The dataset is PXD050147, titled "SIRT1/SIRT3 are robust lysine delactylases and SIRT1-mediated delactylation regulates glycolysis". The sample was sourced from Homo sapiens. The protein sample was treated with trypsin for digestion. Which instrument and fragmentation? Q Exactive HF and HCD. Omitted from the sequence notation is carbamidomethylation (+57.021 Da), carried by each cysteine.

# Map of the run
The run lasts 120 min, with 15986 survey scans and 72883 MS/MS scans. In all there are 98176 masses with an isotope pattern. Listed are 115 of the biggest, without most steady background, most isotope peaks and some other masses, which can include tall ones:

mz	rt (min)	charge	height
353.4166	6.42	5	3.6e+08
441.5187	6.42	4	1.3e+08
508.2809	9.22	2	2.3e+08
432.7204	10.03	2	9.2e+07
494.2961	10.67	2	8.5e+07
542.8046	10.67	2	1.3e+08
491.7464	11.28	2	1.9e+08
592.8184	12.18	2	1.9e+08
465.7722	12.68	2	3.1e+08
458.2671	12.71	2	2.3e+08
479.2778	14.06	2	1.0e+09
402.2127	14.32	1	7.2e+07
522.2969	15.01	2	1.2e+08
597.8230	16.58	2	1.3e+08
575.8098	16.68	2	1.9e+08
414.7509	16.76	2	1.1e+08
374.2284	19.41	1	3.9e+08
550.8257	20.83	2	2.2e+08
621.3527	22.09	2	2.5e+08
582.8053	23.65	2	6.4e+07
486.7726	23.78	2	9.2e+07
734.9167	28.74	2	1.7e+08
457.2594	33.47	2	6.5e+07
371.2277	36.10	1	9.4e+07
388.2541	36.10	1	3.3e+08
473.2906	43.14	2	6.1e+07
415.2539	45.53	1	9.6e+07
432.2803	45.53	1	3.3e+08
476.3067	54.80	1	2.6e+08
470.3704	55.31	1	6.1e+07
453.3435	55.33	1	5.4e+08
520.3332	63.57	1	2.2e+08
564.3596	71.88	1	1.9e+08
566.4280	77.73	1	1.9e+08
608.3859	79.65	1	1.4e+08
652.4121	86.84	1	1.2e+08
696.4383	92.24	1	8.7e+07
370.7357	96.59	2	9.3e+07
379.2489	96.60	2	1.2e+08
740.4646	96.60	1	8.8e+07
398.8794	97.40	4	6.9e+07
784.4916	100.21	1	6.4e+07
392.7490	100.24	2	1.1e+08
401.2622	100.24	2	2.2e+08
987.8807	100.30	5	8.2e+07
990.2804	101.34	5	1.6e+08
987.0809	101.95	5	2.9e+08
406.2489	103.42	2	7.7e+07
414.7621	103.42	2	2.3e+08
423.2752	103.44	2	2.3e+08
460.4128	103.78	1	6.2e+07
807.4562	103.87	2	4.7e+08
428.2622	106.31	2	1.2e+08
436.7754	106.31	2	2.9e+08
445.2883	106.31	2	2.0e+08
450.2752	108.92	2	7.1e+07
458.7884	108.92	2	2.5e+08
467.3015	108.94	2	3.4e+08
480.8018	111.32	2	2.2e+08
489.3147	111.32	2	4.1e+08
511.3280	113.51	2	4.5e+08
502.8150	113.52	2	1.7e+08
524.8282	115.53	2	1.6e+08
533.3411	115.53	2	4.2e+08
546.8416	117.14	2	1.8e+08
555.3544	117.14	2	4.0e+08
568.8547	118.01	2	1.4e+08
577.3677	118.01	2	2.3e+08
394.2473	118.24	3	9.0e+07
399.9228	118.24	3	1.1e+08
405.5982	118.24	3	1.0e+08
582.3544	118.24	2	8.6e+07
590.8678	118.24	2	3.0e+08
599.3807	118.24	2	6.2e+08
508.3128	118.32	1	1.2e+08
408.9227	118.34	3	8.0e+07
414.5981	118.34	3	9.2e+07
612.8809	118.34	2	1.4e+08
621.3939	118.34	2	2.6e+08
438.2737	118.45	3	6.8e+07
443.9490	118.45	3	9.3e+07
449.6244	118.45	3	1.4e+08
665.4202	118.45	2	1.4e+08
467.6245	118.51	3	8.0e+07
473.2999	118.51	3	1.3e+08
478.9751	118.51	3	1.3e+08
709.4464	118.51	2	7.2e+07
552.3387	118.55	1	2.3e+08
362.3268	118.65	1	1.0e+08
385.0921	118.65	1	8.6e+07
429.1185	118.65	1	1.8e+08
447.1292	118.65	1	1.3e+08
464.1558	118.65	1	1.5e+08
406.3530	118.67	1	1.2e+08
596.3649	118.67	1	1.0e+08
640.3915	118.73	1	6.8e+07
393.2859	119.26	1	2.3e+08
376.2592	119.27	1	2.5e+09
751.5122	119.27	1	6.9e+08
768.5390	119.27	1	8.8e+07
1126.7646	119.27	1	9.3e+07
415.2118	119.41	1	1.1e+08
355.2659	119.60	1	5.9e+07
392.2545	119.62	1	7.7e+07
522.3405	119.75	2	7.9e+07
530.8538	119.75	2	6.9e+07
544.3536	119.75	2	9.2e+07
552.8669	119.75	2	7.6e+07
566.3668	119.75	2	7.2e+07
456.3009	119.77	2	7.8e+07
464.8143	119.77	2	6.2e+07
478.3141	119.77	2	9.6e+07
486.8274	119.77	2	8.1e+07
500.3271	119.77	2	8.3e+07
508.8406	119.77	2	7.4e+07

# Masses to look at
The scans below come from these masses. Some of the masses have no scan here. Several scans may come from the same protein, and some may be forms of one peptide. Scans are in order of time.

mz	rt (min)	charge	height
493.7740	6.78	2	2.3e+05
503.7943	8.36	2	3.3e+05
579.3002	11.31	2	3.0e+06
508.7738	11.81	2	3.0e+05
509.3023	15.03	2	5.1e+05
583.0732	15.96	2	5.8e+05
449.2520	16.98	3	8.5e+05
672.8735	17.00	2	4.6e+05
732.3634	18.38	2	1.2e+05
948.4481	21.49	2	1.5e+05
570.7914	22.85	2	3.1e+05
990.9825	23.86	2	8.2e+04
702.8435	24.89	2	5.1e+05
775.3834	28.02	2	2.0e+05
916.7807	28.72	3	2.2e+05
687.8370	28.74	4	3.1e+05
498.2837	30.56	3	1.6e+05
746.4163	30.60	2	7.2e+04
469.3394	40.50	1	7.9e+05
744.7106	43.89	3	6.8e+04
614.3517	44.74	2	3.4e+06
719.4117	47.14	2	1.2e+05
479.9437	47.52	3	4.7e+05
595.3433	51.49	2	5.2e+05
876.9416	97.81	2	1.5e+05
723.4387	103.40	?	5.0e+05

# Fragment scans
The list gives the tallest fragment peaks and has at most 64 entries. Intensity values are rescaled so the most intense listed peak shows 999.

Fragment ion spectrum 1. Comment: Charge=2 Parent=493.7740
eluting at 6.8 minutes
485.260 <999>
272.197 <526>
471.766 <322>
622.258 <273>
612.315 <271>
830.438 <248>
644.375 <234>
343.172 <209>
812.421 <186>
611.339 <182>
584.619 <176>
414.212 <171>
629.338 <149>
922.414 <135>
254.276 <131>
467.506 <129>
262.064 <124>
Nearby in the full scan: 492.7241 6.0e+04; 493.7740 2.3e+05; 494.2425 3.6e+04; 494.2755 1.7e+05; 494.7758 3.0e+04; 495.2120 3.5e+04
Sequence: RGEAPTK[Lactyl]R (prob. 75%)
From: Proliferation marker protein Ki-67 (MKI67, P46013), if the peptide is right
Assigned peaks: 343.17 is b3, 414.21 is b4, 485.26 is prec-NH3^2, 612.32 is b6, 644.38 is y5, 812.42 is b7, 830.44 is y7

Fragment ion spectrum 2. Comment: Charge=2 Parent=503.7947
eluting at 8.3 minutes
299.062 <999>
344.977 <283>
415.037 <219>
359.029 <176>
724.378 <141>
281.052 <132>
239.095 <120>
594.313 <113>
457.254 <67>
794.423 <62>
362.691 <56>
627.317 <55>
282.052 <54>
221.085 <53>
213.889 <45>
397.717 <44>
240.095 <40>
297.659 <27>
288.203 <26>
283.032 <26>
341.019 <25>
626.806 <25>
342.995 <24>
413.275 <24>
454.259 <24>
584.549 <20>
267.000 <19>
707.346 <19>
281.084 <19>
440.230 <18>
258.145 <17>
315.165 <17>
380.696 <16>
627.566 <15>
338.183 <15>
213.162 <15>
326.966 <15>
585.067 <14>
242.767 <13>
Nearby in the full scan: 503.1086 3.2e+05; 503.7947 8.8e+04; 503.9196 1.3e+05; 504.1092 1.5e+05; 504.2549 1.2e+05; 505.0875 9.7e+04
Sequence: VIK[Lactyl]HGPQR (prob. 40%)
From: Proliferation marker protein Ki-67 (MKI67, P46013), if the peptide is right
Assigned peaks: 213.16 is b2, 297.66 is y5^2, 397.72 is y6^2, 413.28 is b3, 440.23 is y4-NH3, 454.26 is y7^2, 457.25 is y4, 594.31 is y5, 794.42 is y6

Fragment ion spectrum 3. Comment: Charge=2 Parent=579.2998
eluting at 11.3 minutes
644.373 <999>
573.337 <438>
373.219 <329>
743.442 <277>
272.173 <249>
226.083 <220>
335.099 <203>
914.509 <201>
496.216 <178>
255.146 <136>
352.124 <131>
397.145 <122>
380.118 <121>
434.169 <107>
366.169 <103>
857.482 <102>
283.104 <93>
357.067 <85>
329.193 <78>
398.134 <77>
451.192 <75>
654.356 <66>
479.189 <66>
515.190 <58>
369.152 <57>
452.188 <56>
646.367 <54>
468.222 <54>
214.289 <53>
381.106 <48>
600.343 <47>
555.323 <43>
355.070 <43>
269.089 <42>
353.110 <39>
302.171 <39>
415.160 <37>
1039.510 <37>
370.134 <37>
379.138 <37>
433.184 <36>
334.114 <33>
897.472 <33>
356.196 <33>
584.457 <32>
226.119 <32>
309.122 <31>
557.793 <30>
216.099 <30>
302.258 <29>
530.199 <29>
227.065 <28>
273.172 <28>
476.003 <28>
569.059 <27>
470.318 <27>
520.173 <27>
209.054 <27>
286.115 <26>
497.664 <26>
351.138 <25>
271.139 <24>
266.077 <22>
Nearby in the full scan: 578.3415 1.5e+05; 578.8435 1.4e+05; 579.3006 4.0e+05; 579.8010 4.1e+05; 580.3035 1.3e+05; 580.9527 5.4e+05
Sequence: ENGNVAK[Lactyl]TPR (prob. 75%)
From: Proliferation marker protein Ki-67 (MKI67, P46013), if the peptide is right
Assigned peaks: 216.10 is a2, 226.08 is b2-H2O, 227.07 is b2-NH3, 255.15 is y2-NH3, 271.14 is GNV internal, 272.17 is y2, 283.10 is b3-H2O, 286.12 is NGN internal, 302.17 is K[Lactyl]T internal, 356.20 is y3-NH3, 373.22 is y3, 397.15 is b4-H2O, 398.13 is b4-NH3, 415.16 is b4, 496.22 is b5-H2O, 555.32 is y4-H2O, 573.34 is y4, 644.37 is y5, 743.44 is y6, 857.48 is y7, 897.47 is y8-NH3, 914.51 is y8

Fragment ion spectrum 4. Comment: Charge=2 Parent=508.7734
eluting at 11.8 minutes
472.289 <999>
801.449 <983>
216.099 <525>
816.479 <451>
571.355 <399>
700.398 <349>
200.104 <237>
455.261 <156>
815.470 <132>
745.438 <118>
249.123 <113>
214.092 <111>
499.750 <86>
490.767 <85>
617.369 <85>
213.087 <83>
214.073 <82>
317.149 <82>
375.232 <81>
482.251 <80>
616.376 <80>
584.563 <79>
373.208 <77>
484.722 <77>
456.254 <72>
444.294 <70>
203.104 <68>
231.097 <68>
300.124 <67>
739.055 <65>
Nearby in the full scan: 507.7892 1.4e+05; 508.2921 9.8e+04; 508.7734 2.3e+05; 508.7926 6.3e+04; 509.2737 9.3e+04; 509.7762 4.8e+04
Sequence: SQTEVPK[Lactyl]R (prob. 75%)
From: Proliferation marker protein Ki-67 (MKI67, P46013), if the peptide is right
Assigned peaks: 203.10 is TE-CO internal, 213.09 is TE-H2O internal, 216.10 is b2, 231.10 is TE internal, 300.12 is b3-NH3, 317.15 is b3, 375.23 is y2, 455.26 is y3-NH3, 456.25 is y7-H2O^2, 472.29 is y3, 571.36 is y4, 700.40 is y5, 801.45 is y6

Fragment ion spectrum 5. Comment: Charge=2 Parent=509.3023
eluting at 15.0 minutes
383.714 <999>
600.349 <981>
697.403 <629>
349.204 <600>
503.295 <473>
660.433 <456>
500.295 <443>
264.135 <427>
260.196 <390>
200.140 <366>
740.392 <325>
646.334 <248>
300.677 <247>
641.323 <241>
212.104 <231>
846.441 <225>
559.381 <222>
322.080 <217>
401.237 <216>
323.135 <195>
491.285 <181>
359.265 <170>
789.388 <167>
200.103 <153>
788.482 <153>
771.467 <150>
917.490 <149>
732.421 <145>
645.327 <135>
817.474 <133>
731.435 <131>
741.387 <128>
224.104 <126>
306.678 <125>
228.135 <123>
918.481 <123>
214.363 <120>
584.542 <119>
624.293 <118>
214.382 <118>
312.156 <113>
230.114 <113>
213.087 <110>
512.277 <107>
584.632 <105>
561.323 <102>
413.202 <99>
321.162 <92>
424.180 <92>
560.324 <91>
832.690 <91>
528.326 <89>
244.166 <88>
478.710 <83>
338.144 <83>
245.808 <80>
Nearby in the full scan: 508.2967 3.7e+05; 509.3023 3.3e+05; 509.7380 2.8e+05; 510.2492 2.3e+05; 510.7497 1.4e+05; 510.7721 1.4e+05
Sequence: QTQTK[Lactyl]VIK (prob. 75%)
From: Proliferation marker protein Ki-67 (MKI67, P46013), if the peptide is right
Assigned peaks: 212.10 is b2-H2O, 213.09 is b2-NH3, 230.11 is b2, 260.20 is y2, 321.16 is b5-H2O^2, 359.27 is y3, 401.24 is TK[Lactyl]V internal, 500.30 is prec-H2O^2, 559.38 is y4, 641.32 is b5-H2O, 660.43 is y5, 740.39 is b6-H2O, 741.39 is b6-NH3, 771.47 is y6-NH3, 788.48 is y6

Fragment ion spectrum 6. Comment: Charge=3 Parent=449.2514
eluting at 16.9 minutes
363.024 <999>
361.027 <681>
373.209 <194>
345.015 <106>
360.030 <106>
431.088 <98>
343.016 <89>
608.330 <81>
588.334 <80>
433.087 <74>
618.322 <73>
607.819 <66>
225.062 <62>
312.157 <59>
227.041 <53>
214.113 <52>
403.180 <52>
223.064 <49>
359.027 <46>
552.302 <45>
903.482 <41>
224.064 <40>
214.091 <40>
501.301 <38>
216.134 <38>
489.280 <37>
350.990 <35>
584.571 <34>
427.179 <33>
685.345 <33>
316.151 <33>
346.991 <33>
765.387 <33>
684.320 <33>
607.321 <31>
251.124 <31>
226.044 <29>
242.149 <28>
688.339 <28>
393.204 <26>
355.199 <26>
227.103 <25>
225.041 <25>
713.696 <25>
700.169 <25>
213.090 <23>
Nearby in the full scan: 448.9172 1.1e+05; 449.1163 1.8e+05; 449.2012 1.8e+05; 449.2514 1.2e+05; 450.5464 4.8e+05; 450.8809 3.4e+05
Sequence: IQK[Lactyl]DSLSKPEK at M+1 (prob. 40%)
From: Proliferation marker protein Ki-67 (MKI67, P46013), if the peptide is right
Assigned peaks: 242.15 is b2, 355.20 is y3-H2O, 373.21 is y3, 501.30 is y4, 552.30 is y9^2, 588.33 is y5, 607.32 is y10-H2O^2, 607.82 is y10-NH3^2, 903.48 is y8

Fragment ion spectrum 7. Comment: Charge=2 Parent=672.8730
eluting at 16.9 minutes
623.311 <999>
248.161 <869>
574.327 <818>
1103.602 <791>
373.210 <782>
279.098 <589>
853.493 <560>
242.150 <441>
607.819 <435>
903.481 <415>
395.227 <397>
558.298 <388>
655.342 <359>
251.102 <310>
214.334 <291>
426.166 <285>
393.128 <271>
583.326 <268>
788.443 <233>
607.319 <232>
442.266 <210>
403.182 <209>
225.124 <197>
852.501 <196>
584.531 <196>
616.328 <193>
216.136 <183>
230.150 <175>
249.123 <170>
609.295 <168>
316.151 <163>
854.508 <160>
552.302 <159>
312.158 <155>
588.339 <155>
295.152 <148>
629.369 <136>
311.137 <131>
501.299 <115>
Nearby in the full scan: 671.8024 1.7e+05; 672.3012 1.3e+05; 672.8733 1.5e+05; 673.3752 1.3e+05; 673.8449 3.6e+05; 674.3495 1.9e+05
Sequence: IQK[Lactyl]DSLSKPEK (prob. 75%)
From: Proliferation marker protein Ki-67 (MKI67, P46013), if the peptide is right
Assigned peaks: 225.12 is b2-NH3, 242.15 is b2, 316.15 is DSL internal, 373.21 is y3, 403.18 is K[Lactyl]DS internal, 442.27 is b3, 501.30 is y4, 552.30 is y9^2, 588.34 is y5, 607.32 is y10-H2O^2, 607.82 is y10-NH3^2, 616.33 is y10^2, 788.44 is y7, 903.48 is y8, 1103.60 is y9

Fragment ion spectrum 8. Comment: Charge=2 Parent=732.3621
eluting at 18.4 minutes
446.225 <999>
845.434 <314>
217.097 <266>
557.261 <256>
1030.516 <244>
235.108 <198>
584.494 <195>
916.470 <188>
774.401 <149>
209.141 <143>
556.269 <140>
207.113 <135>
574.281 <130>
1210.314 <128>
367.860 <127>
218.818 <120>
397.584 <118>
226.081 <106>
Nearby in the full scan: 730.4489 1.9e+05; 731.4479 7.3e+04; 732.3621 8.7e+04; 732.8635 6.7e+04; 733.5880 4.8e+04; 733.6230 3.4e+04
Sequence: FSAQNAAK[Lactyl]QPSDK (prob. 90%)
From: Proliferation marker protein Ki-67 (MKI67, P46013)
Assigned peaks: 207.11 is a2, 217.10 is b2-H2O, 235.11 is b2, 446.23 is y4, 556.27 is y5-H2O, 557.26 is y5-NH3, 574.28 is y5, 774.40 is y6, 845.43 is y7, 916.47 is y8, 1030.52 is y9

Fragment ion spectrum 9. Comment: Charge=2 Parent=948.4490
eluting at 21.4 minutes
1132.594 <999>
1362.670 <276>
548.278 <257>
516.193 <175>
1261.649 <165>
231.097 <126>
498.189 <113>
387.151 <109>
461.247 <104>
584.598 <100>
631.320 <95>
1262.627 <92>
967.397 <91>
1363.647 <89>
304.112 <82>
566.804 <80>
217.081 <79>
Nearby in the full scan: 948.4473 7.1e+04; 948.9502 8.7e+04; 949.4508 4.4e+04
Sequence: TSDTETEPSK[Lactyl]TVSTANR (prob. 35%)
From: Proliferation marker protein Ki-67 (MKI67, P46013), if the peptide is right
Assigned peaks: 217.08 is DT internal, 231.10 is TE internal, 304.11 is b3, 387.15 is b4-H2O, 461.25 is y4, 516.19 is b5-H2O, 548.28 is y5, 566.80 is y10^2, 631.32 is y11^2, 1132.59 is y10, 1261.65 is y11, 1362.67 is y12

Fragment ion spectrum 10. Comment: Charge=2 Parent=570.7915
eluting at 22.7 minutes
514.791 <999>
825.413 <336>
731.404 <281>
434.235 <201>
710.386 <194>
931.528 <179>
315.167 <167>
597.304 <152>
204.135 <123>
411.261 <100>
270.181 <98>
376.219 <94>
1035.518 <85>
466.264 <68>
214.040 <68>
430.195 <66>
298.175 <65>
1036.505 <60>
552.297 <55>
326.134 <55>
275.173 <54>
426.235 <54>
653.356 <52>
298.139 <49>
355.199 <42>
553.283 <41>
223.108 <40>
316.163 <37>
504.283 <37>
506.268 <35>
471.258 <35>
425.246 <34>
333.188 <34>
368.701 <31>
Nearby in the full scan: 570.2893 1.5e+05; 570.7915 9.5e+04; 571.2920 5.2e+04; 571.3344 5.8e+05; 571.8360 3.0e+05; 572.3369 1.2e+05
Sequence: NK[Lactyl]DLYTTGR at M+1 (prob. 90%)
From: Proliferation marker protein Ki-67 (MKI67, P46013)
Assigned peaks: 298.14 is b2-NH3, 315.17 is b2, 316.16 is y3-NH3, 333.19 is y3, 430.20 is b3, 434.24 is y4, 597.30 is y5, 710.39 is y6, 825.41 is y7

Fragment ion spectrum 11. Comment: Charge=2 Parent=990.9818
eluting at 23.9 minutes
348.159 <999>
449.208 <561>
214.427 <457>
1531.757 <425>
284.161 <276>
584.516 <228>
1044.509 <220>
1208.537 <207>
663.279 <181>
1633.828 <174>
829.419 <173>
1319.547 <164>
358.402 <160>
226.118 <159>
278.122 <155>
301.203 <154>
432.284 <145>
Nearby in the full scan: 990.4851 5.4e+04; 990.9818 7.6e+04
Sequence: M[Oxidation]K[Lactyl]TPVQYSQQQNSPQK at M+1 (prob. 40%)
From: Proliferation marker protein Ki-67 (MKI67, P46013), if the peptide is right
Assigned peaks: 226.12 is PQ internal, 284.16 is b2-CH4SO, 348.16 is b2, 449.21 is b3, 829.42 is y7, 1044.51 is y9, 1531.76 is y13

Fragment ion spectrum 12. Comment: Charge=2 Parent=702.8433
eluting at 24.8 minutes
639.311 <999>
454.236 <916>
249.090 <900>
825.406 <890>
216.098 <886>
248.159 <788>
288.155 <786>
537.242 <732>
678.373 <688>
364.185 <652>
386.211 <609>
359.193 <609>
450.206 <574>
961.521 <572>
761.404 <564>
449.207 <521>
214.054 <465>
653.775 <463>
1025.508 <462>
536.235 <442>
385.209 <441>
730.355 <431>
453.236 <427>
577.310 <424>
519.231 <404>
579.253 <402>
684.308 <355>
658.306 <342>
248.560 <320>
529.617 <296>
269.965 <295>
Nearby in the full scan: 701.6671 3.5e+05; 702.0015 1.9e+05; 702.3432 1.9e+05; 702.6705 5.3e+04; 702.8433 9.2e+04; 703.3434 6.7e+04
Sequence: NTYK[Lactyl]M[Oxidation]TSLETK at M+1 (prob. 90%)
From: Proliferation marker protein Ki-67 (MKI67, P46013)
Assigned peaks: 216.10 is b2, 248.16 is y2, 359.19 is y3-H2O, 449.21 is K[Lactyl]M[Oxidation]T internal, 536.24 is K[Lactyl]M[Oxidation]TS internal, 537.24 is K[Lactyl]M[Oxidation]TS internal iso1, 577.31 is y5, 678.37 is y6, 761.40 is y7-CH4SO, 825.41 is y7, 961.52 is y8-CH4SO, 1025.51 is y8

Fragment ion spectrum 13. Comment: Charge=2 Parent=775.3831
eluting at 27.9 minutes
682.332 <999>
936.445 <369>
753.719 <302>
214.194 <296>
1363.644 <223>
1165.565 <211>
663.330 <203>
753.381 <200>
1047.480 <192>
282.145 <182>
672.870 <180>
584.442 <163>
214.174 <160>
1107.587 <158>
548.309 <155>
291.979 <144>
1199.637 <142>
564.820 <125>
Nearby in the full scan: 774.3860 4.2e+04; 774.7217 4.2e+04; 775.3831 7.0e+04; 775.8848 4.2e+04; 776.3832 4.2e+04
Sequence: SVPTTQCLDNSK[Lactyl]K (prob. 35%)
From: Proliferation marker protein Ki-67 (MKI67, P46013), if the peptide is right
Assigned peaks: 548.31 is y4, 663.33 is y5, 682.33 is y11^2, 936.45 is y7, 1047.48 is y8-NH3, 1165.57 is y9, 1363.64 is y11

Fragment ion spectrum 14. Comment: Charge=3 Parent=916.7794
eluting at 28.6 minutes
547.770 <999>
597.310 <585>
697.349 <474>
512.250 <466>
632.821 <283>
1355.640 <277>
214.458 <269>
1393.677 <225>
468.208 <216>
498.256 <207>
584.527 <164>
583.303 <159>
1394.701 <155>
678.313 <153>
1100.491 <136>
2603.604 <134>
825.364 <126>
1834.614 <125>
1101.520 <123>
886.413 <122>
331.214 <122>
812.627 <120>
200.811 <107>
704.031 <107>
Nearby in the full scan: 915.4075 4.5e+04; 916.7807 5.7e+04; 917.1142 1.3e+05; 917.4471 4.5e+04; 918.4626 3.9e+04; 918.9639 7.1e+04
Sequence: SRPK[Lactyl]SGGSGHAVAEPASPEQELDQNK (prob. 25%)
From: Proliferation marker protein Ki-67 (MKI67, P46013), if the peptide is right
Assigned peaks: 512.25 is b10^2, 547.77 is b11^2, 597.31 is b12^2, 632.82 is b13^2, 697.35 is b14^2, 1355.64 is y12, 1393.68 is b14

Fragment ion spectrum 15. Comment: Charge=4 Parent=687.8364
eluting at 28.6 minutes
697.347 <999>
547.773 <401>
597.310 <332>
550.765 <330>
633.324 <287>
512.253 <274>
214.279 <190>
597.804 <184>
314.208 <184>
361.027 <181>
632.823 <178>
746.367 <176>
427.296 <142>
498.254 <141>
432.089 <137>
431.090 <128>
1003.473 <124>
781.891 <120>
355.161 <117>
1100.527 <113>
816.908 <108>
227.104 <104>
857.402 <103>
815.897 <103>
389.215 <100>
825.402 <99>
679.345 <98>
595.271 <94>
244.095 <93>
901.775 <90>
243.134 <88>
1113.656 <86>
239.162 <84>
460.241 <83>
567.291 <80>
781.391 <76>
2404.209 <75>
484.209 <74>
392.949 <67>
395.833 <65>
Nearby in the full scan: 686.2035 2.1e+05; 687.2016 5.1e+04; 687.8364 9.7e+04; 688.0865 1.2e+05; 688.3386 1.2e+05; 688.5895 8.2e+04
Sequence: SRPK[Lactyl]SGGSGHAVAEPASPEQELDQNK (prob. 25%)
From: Proliferation marker protein Ki-67 (MKI67, P46013), if the peptide is right
Assigned peaks: 227.10 is EP internal, 243.13 is EL internal, 244.10 is DQ internal, 355.16 is PEQ internal, 389.22 is y3, 512.25 is b10^2, 547.77 is b11^2, 550.77 is y9^2, 597.31 is b12^2, 632.82 is b13^2, 697.35 is b14^2, 746.37 is y6, 781.39 is b16^2, 781.89 is b16^2 iso1, 815.90 is b17-H2O^2, 857.40 is y7-NH3, 1003.47 is y8, 1100.53 is y9

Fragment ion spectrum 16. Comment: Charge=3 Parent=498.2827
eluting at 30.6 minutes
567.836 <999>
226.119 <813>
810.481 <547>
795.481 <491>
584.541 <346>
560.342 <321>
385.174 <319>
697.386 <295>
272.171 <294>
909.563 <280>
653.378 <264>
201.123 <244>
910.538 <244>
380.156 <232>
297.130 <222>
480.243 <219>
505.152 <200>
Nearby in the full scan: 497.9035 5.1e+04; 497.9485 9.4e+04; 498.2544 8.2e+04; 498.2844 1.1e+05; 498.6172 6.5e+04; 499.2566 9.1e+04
Sequence: VSGNPQVHIK[Lactyl]NVK at M+1 (prob. 40%)
From: Proliferation marker protein Ki-67 (MKI67, P46013), if the peptide is right
Assigned peaks: 226.12 is b3-H2O, 560.34 is y4, 567.84 is y9^2, 653.38 is y11^2, 810.48 is y6, 909.56 is y7

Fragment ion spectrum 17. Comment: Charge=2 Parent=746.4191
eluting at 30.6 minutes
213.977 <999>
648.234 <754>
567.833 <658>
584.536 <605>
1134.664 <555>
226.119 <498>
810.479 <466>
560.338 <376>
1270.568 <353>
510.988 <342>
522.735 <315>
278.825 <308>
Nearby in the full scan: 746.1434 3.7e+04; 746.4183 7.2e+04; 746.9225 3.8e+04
Sequence: VSGNPQVHIK[Lactyl]NVK (prob. 35%)
From: Proliferation marker protein Ki-67 (MKI67, P46013), if the peptide is right
Assigned peaks: 226.12 is b3-H2O, 560.34 is y4, 567.83 is y9^2, 810.48 is y6, 1134.66 is y9

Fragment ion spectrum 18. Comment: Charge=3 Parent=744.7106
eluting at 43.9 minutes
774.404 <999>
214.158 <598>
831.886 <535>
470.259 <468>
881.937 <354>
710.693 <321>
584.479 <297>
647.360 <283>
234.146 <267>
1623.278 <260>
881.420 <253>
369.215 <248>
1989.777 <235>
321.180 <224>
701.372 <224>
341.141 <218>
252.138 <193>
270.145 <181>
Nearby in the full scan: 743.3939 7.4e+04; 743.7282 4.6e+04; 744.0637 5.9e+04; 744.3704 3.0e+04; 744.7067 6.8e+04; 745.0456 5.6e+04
Sequence: TPAK[Lactyl]VEDAADSATKPENLSSK at M+1 (prob. 40%)
From: Proliferation marker protein Ki-67 (MKI67, P46013), if the peptide is right
Assigned peaks: 234.15 is y2, 252.14 is b3-H2O, 270.15 is b3, 321.18 is y3, 369.22 is PAK[Lactyl] internal, 470.26 is b4, 710.69 is y20^3, 774.40 is y7, 831.89 is y16^2, 881.42 is y17^2

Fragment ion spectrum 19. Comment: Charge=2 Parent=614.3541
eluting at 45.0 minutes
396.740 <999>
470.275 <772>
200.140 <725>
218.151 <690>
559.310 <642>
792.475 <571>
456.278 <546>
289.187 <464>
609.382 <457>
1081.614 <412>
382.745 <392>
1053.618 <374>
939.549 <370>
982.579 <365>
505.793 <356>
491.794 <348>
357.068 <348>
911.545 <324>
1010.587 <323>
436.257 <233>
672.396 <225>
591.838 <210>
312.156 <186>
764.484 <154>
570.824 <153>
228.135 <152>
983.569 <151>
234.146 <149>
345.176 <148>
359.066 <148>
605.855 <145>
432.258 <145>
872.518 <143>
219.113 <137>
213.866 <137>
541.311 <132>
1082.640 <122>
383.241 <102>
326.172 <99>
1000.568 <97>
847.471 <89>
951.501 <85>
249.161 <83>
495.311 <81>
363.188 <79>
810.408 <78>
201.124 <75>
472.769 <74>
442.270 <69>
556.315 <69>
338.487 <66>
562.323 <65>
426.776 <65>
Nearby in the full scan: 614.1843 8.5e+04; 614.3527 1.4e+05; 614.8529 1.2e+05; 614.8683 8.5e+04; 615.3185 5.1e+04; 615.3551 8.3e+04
Sequence: NIQK[Lactyl]LPVESK (prob. 75%)
From: Proliferation marker protein Ki-67 (MKI67, P46013), if the peptide is right
Assigned peaks: 200.14 is a2, 228.14 is b2, 234.15 is y2, 345.18 is y3-H2O, 363.19 is y3, 556.32 is b4, 559.31 is y5, 672.40 is y6, 872.52 is y7, 1000.57 is y8

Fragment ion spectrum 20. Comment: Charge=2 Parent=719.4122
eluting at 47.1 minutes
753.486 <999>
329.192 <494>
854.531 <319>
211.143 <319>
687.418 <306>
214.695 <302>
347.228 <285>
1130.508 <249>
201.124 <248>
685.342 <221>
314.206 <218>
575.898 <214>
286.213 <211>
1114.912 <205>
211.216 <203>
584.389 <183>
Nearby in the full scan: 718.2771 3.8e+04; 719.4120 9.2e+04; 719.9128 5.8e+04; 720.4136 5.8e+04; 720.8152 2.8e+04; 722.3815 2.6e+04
Sequence: SLVM[Oxidation]HTPPVLK[Lactyl]K (prob. 35%)
From: Proliferation marker protein Ki-67 (MKI67, P46013), if the peptide is right
Assigned peaks: 201.12 is b2, 286.21 is LK[Lactyl]-CO internal, 314.21 is LK[Lactyl] internal, 347.23 is y2, 685.34 is b6, 753.49 is y6, 854.53 is y7

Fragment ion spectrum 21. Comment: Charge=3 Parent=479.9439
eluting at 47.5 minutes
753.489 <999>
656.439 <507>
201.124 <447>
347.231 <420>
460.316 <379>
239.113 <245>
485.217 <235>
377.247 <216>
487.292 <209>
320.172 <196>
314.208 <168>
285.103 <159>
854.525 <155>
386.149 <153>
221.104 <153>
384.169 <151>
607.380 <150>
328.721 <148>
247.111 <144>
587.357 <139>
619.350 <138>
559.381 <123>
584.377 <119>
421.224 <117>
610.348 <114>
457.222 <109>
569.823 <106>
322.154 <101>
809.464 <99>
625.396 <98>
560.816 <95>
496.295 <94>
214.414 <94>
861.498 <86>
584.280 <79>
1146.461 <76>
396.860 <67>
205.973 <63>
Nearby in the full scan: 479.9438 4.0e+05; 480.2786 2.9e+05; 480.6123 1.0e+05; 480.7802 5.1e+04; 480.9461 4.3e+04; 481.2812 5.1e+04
Sequence: SLVM[Oxidation]HTPPVLK[Lactyl]K (prob. 70%); alternatively SLVM[Oxidation]HTPPVLKK[Lactyl] (prob. 5%)
These differ only in where the modification sits.
From: Proliferation marker protein Ki-67 (MKI67, P46013), if the peptide is right
Assigned peaks for the leading candidate: 201.12 is b2, 221.10 is HT-H2O internal, 239.11 is HT internal, 247.11 is VM[Oxidation] internal, 285.10 is M[Oxidation]H internal, 314.21 is LK[Lactyl] internal, 328.72 is y5^2, 347.23 is y2, 377.25 is y6^2, 384.17 is VM[Oxidation]H internal, 386.15 is M[Oxidation]HT internal, 460.32 is y3, 485.22 is VM[Oxidation]HT internal, 487.29 is y8-H2O^2, 496.30 is y8^2, 559.38 is y4, 560.82 is y9-H2O^2, 569.82 is y9^2, 584.28 is b5, 587.36 is y10-CH4SO^2, 607.38 is PPVLK[Lactyl] internal, 610.35 is y10-H2O^2, 619.35 is y10^2, 656.44 is y5, 753.49 is y6, 854.53 is y7

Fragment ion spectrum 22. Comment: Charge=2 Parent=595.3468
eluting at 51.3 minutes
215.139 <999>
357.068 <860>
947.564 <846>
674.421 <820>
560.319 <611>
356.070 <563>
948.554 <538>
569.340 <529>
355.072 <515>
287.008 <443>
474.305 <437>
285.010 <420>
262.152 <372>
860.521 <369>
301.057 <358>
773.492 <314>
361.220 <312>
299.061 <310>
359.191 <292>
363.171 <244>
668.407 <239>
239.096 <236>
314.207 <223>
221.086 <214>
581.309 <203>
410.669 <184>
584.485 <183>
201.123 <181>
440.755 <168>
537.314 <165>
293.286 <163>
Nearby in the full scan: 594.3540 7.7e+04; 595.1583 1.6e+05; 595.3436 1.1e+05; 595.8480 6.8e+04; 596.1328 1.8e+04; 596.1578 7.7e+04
Sequence: EISSVK[Lactyl]LVSR (prob. 75%)
From: Proliferation marker protein Ki-67 (MKI67, P46013), if the peptide is right
Assigned peaks: 215.14 is a2, 262.15 is y2, 361.22 is y3, 474.31 is y4, 674.42 is y5, 773.49 is y6, 860.52 is y7, 947.56 is y8

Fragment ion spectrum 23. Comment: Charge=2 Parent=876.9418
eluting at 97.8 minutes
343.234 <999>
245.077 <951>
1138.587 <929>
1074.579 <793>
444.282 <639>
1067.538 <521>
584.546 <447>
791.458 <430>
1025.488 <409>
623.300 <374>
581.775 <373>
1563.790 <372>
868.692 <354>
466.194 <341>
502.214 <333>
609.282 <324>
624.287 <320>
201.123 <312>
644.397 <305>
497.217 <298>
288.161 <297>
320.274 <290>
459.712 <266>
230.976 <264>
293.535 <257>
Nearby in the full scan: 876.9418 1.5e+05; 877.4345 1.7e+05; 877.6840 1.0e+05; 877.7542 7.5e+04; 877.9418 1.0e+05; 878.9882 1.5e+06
Sequence: EDLSGIAEM[Oxidation]FK[Lactyl]TPVK (prob. 75%)
From: Proliferation marker protein Ki-67 (MKI67, P46013), if the peptide is right
Assigned peaks: 201.12 is LS internal, 245.08 is b2, 343.23 is y3, 444.28 is y4, 502.21 is b5, 644.40 is y5, 791.46 is y6, 1067.54 is y8, 1074.58 is y9-CH4SO, 1138.59 is y9

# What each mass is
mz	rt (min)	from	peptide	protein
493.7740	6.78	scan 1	RGEAPTK[Lactyl]R (uncertain)	MKI67, if the peptide is right
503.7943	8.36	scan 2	VIK[Lactyl]HGPQR (only a guess)	MKI67, if the peptide is right
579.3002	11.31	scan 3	ENGNVAK[Lactyl]TPR (uncertain)	MKI67, if the peptide is right
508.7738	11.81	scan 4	SQTEVPK[Lactyl]R (uncertain)	MKI67, if the peptide is right
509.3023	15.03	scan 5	QTQTK[Lactyl]VIK (uncertain)	MKI67, if the peptide is right
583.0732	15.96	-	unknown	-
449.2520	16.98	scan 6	IQK[Lactyl]DSLSKPEK at M+1 (only a guess)	MKI67, if the peptide is right
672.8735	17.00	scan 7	IQK[Lactyl]DSLSKPEK (uncertain)	MKI67, if the peptide is right
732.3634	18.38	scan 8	FSAQNAAK[Lactyl]QPSDK	MKI67
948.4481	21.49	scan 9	TSDTETEPSK[Lactyl]TVSTANR (only a guess)	MKI67, if the peptide is right
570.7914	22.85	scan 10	NK[Lactyl]DLYTTGR at M+1	MKI67
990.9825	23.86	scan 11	M[Oxidation]K[Lactyl]TPVQYSQQQNSPQK at M+1 (only a guess)	MKI67, if the peptide is right
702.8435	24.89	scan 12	NTYK[Lactyl]M[Oxidation]TSLETK at M+1	MKI67
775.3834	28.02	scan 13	SVPTTQCLDNSK[Lactyl]K (only a guess)	MKI67, if the peptide is right
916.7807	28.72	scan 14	SRPK[Lactyl]SGGSGHAVAEPASPEQELDQNK (only a guess)	MKI67, if the peptide is right
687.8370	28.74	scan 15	SRPK[Lactyl]SGGSGHAVAEPASPEQELDQNK (only a guess)	MKI67, if the peptide is right
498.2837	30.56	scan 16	VSGNPQVHIK[Lactyl]NVK at M+1 (only a guess)	MKI67, if the peptide is right
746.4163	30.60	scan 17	VSGNPQVHIK[Lactyl]NVK (only a guess)	MKI67, if the peptide is right
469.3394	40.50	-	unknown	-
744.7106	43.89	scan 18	TPAK[Lactyl]VEDAADSATKPENLSSK at M+1 (only a guess)	MKI67, if the peptide is right
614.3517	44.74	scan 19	NIQK[Lactyl]LPVESK (uncertain)	MKI67, if the peptide is right
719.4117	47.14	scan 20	SLVM[Oxidation]HTPPVLK[Lactyl]K (only a guess)	MKI67, if the peptide is right
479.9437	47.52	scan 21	SLVM[Oxidation]HTPPVLK[Lactyl]K (uncertain)	MKI67, if the peptide is right
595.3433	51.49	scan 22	EISSVK[Lactyl]LVSR (uncertain)	MKI67, if the peptide is right
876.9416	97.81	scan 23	EDLSGIAEM[Oxidation]FK[Lactyl]TPVK (uncertain)	MKI67, if the peptide is right
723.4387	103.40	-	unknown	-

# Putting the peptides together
- Scans 8, 10 and 12: 3 peptides of Proliferation marker protein Ki-67 (MKI67, P46013). These scans cover residues 363-371, 811-823 and 847-857 of its 3256 residues. Scans 1, 2, 3, 4, 5, 6, 7, 9, 11, 13, 14, 15, 16, 17, 18, 19, 20, 21, 22 and 23 may belong here too.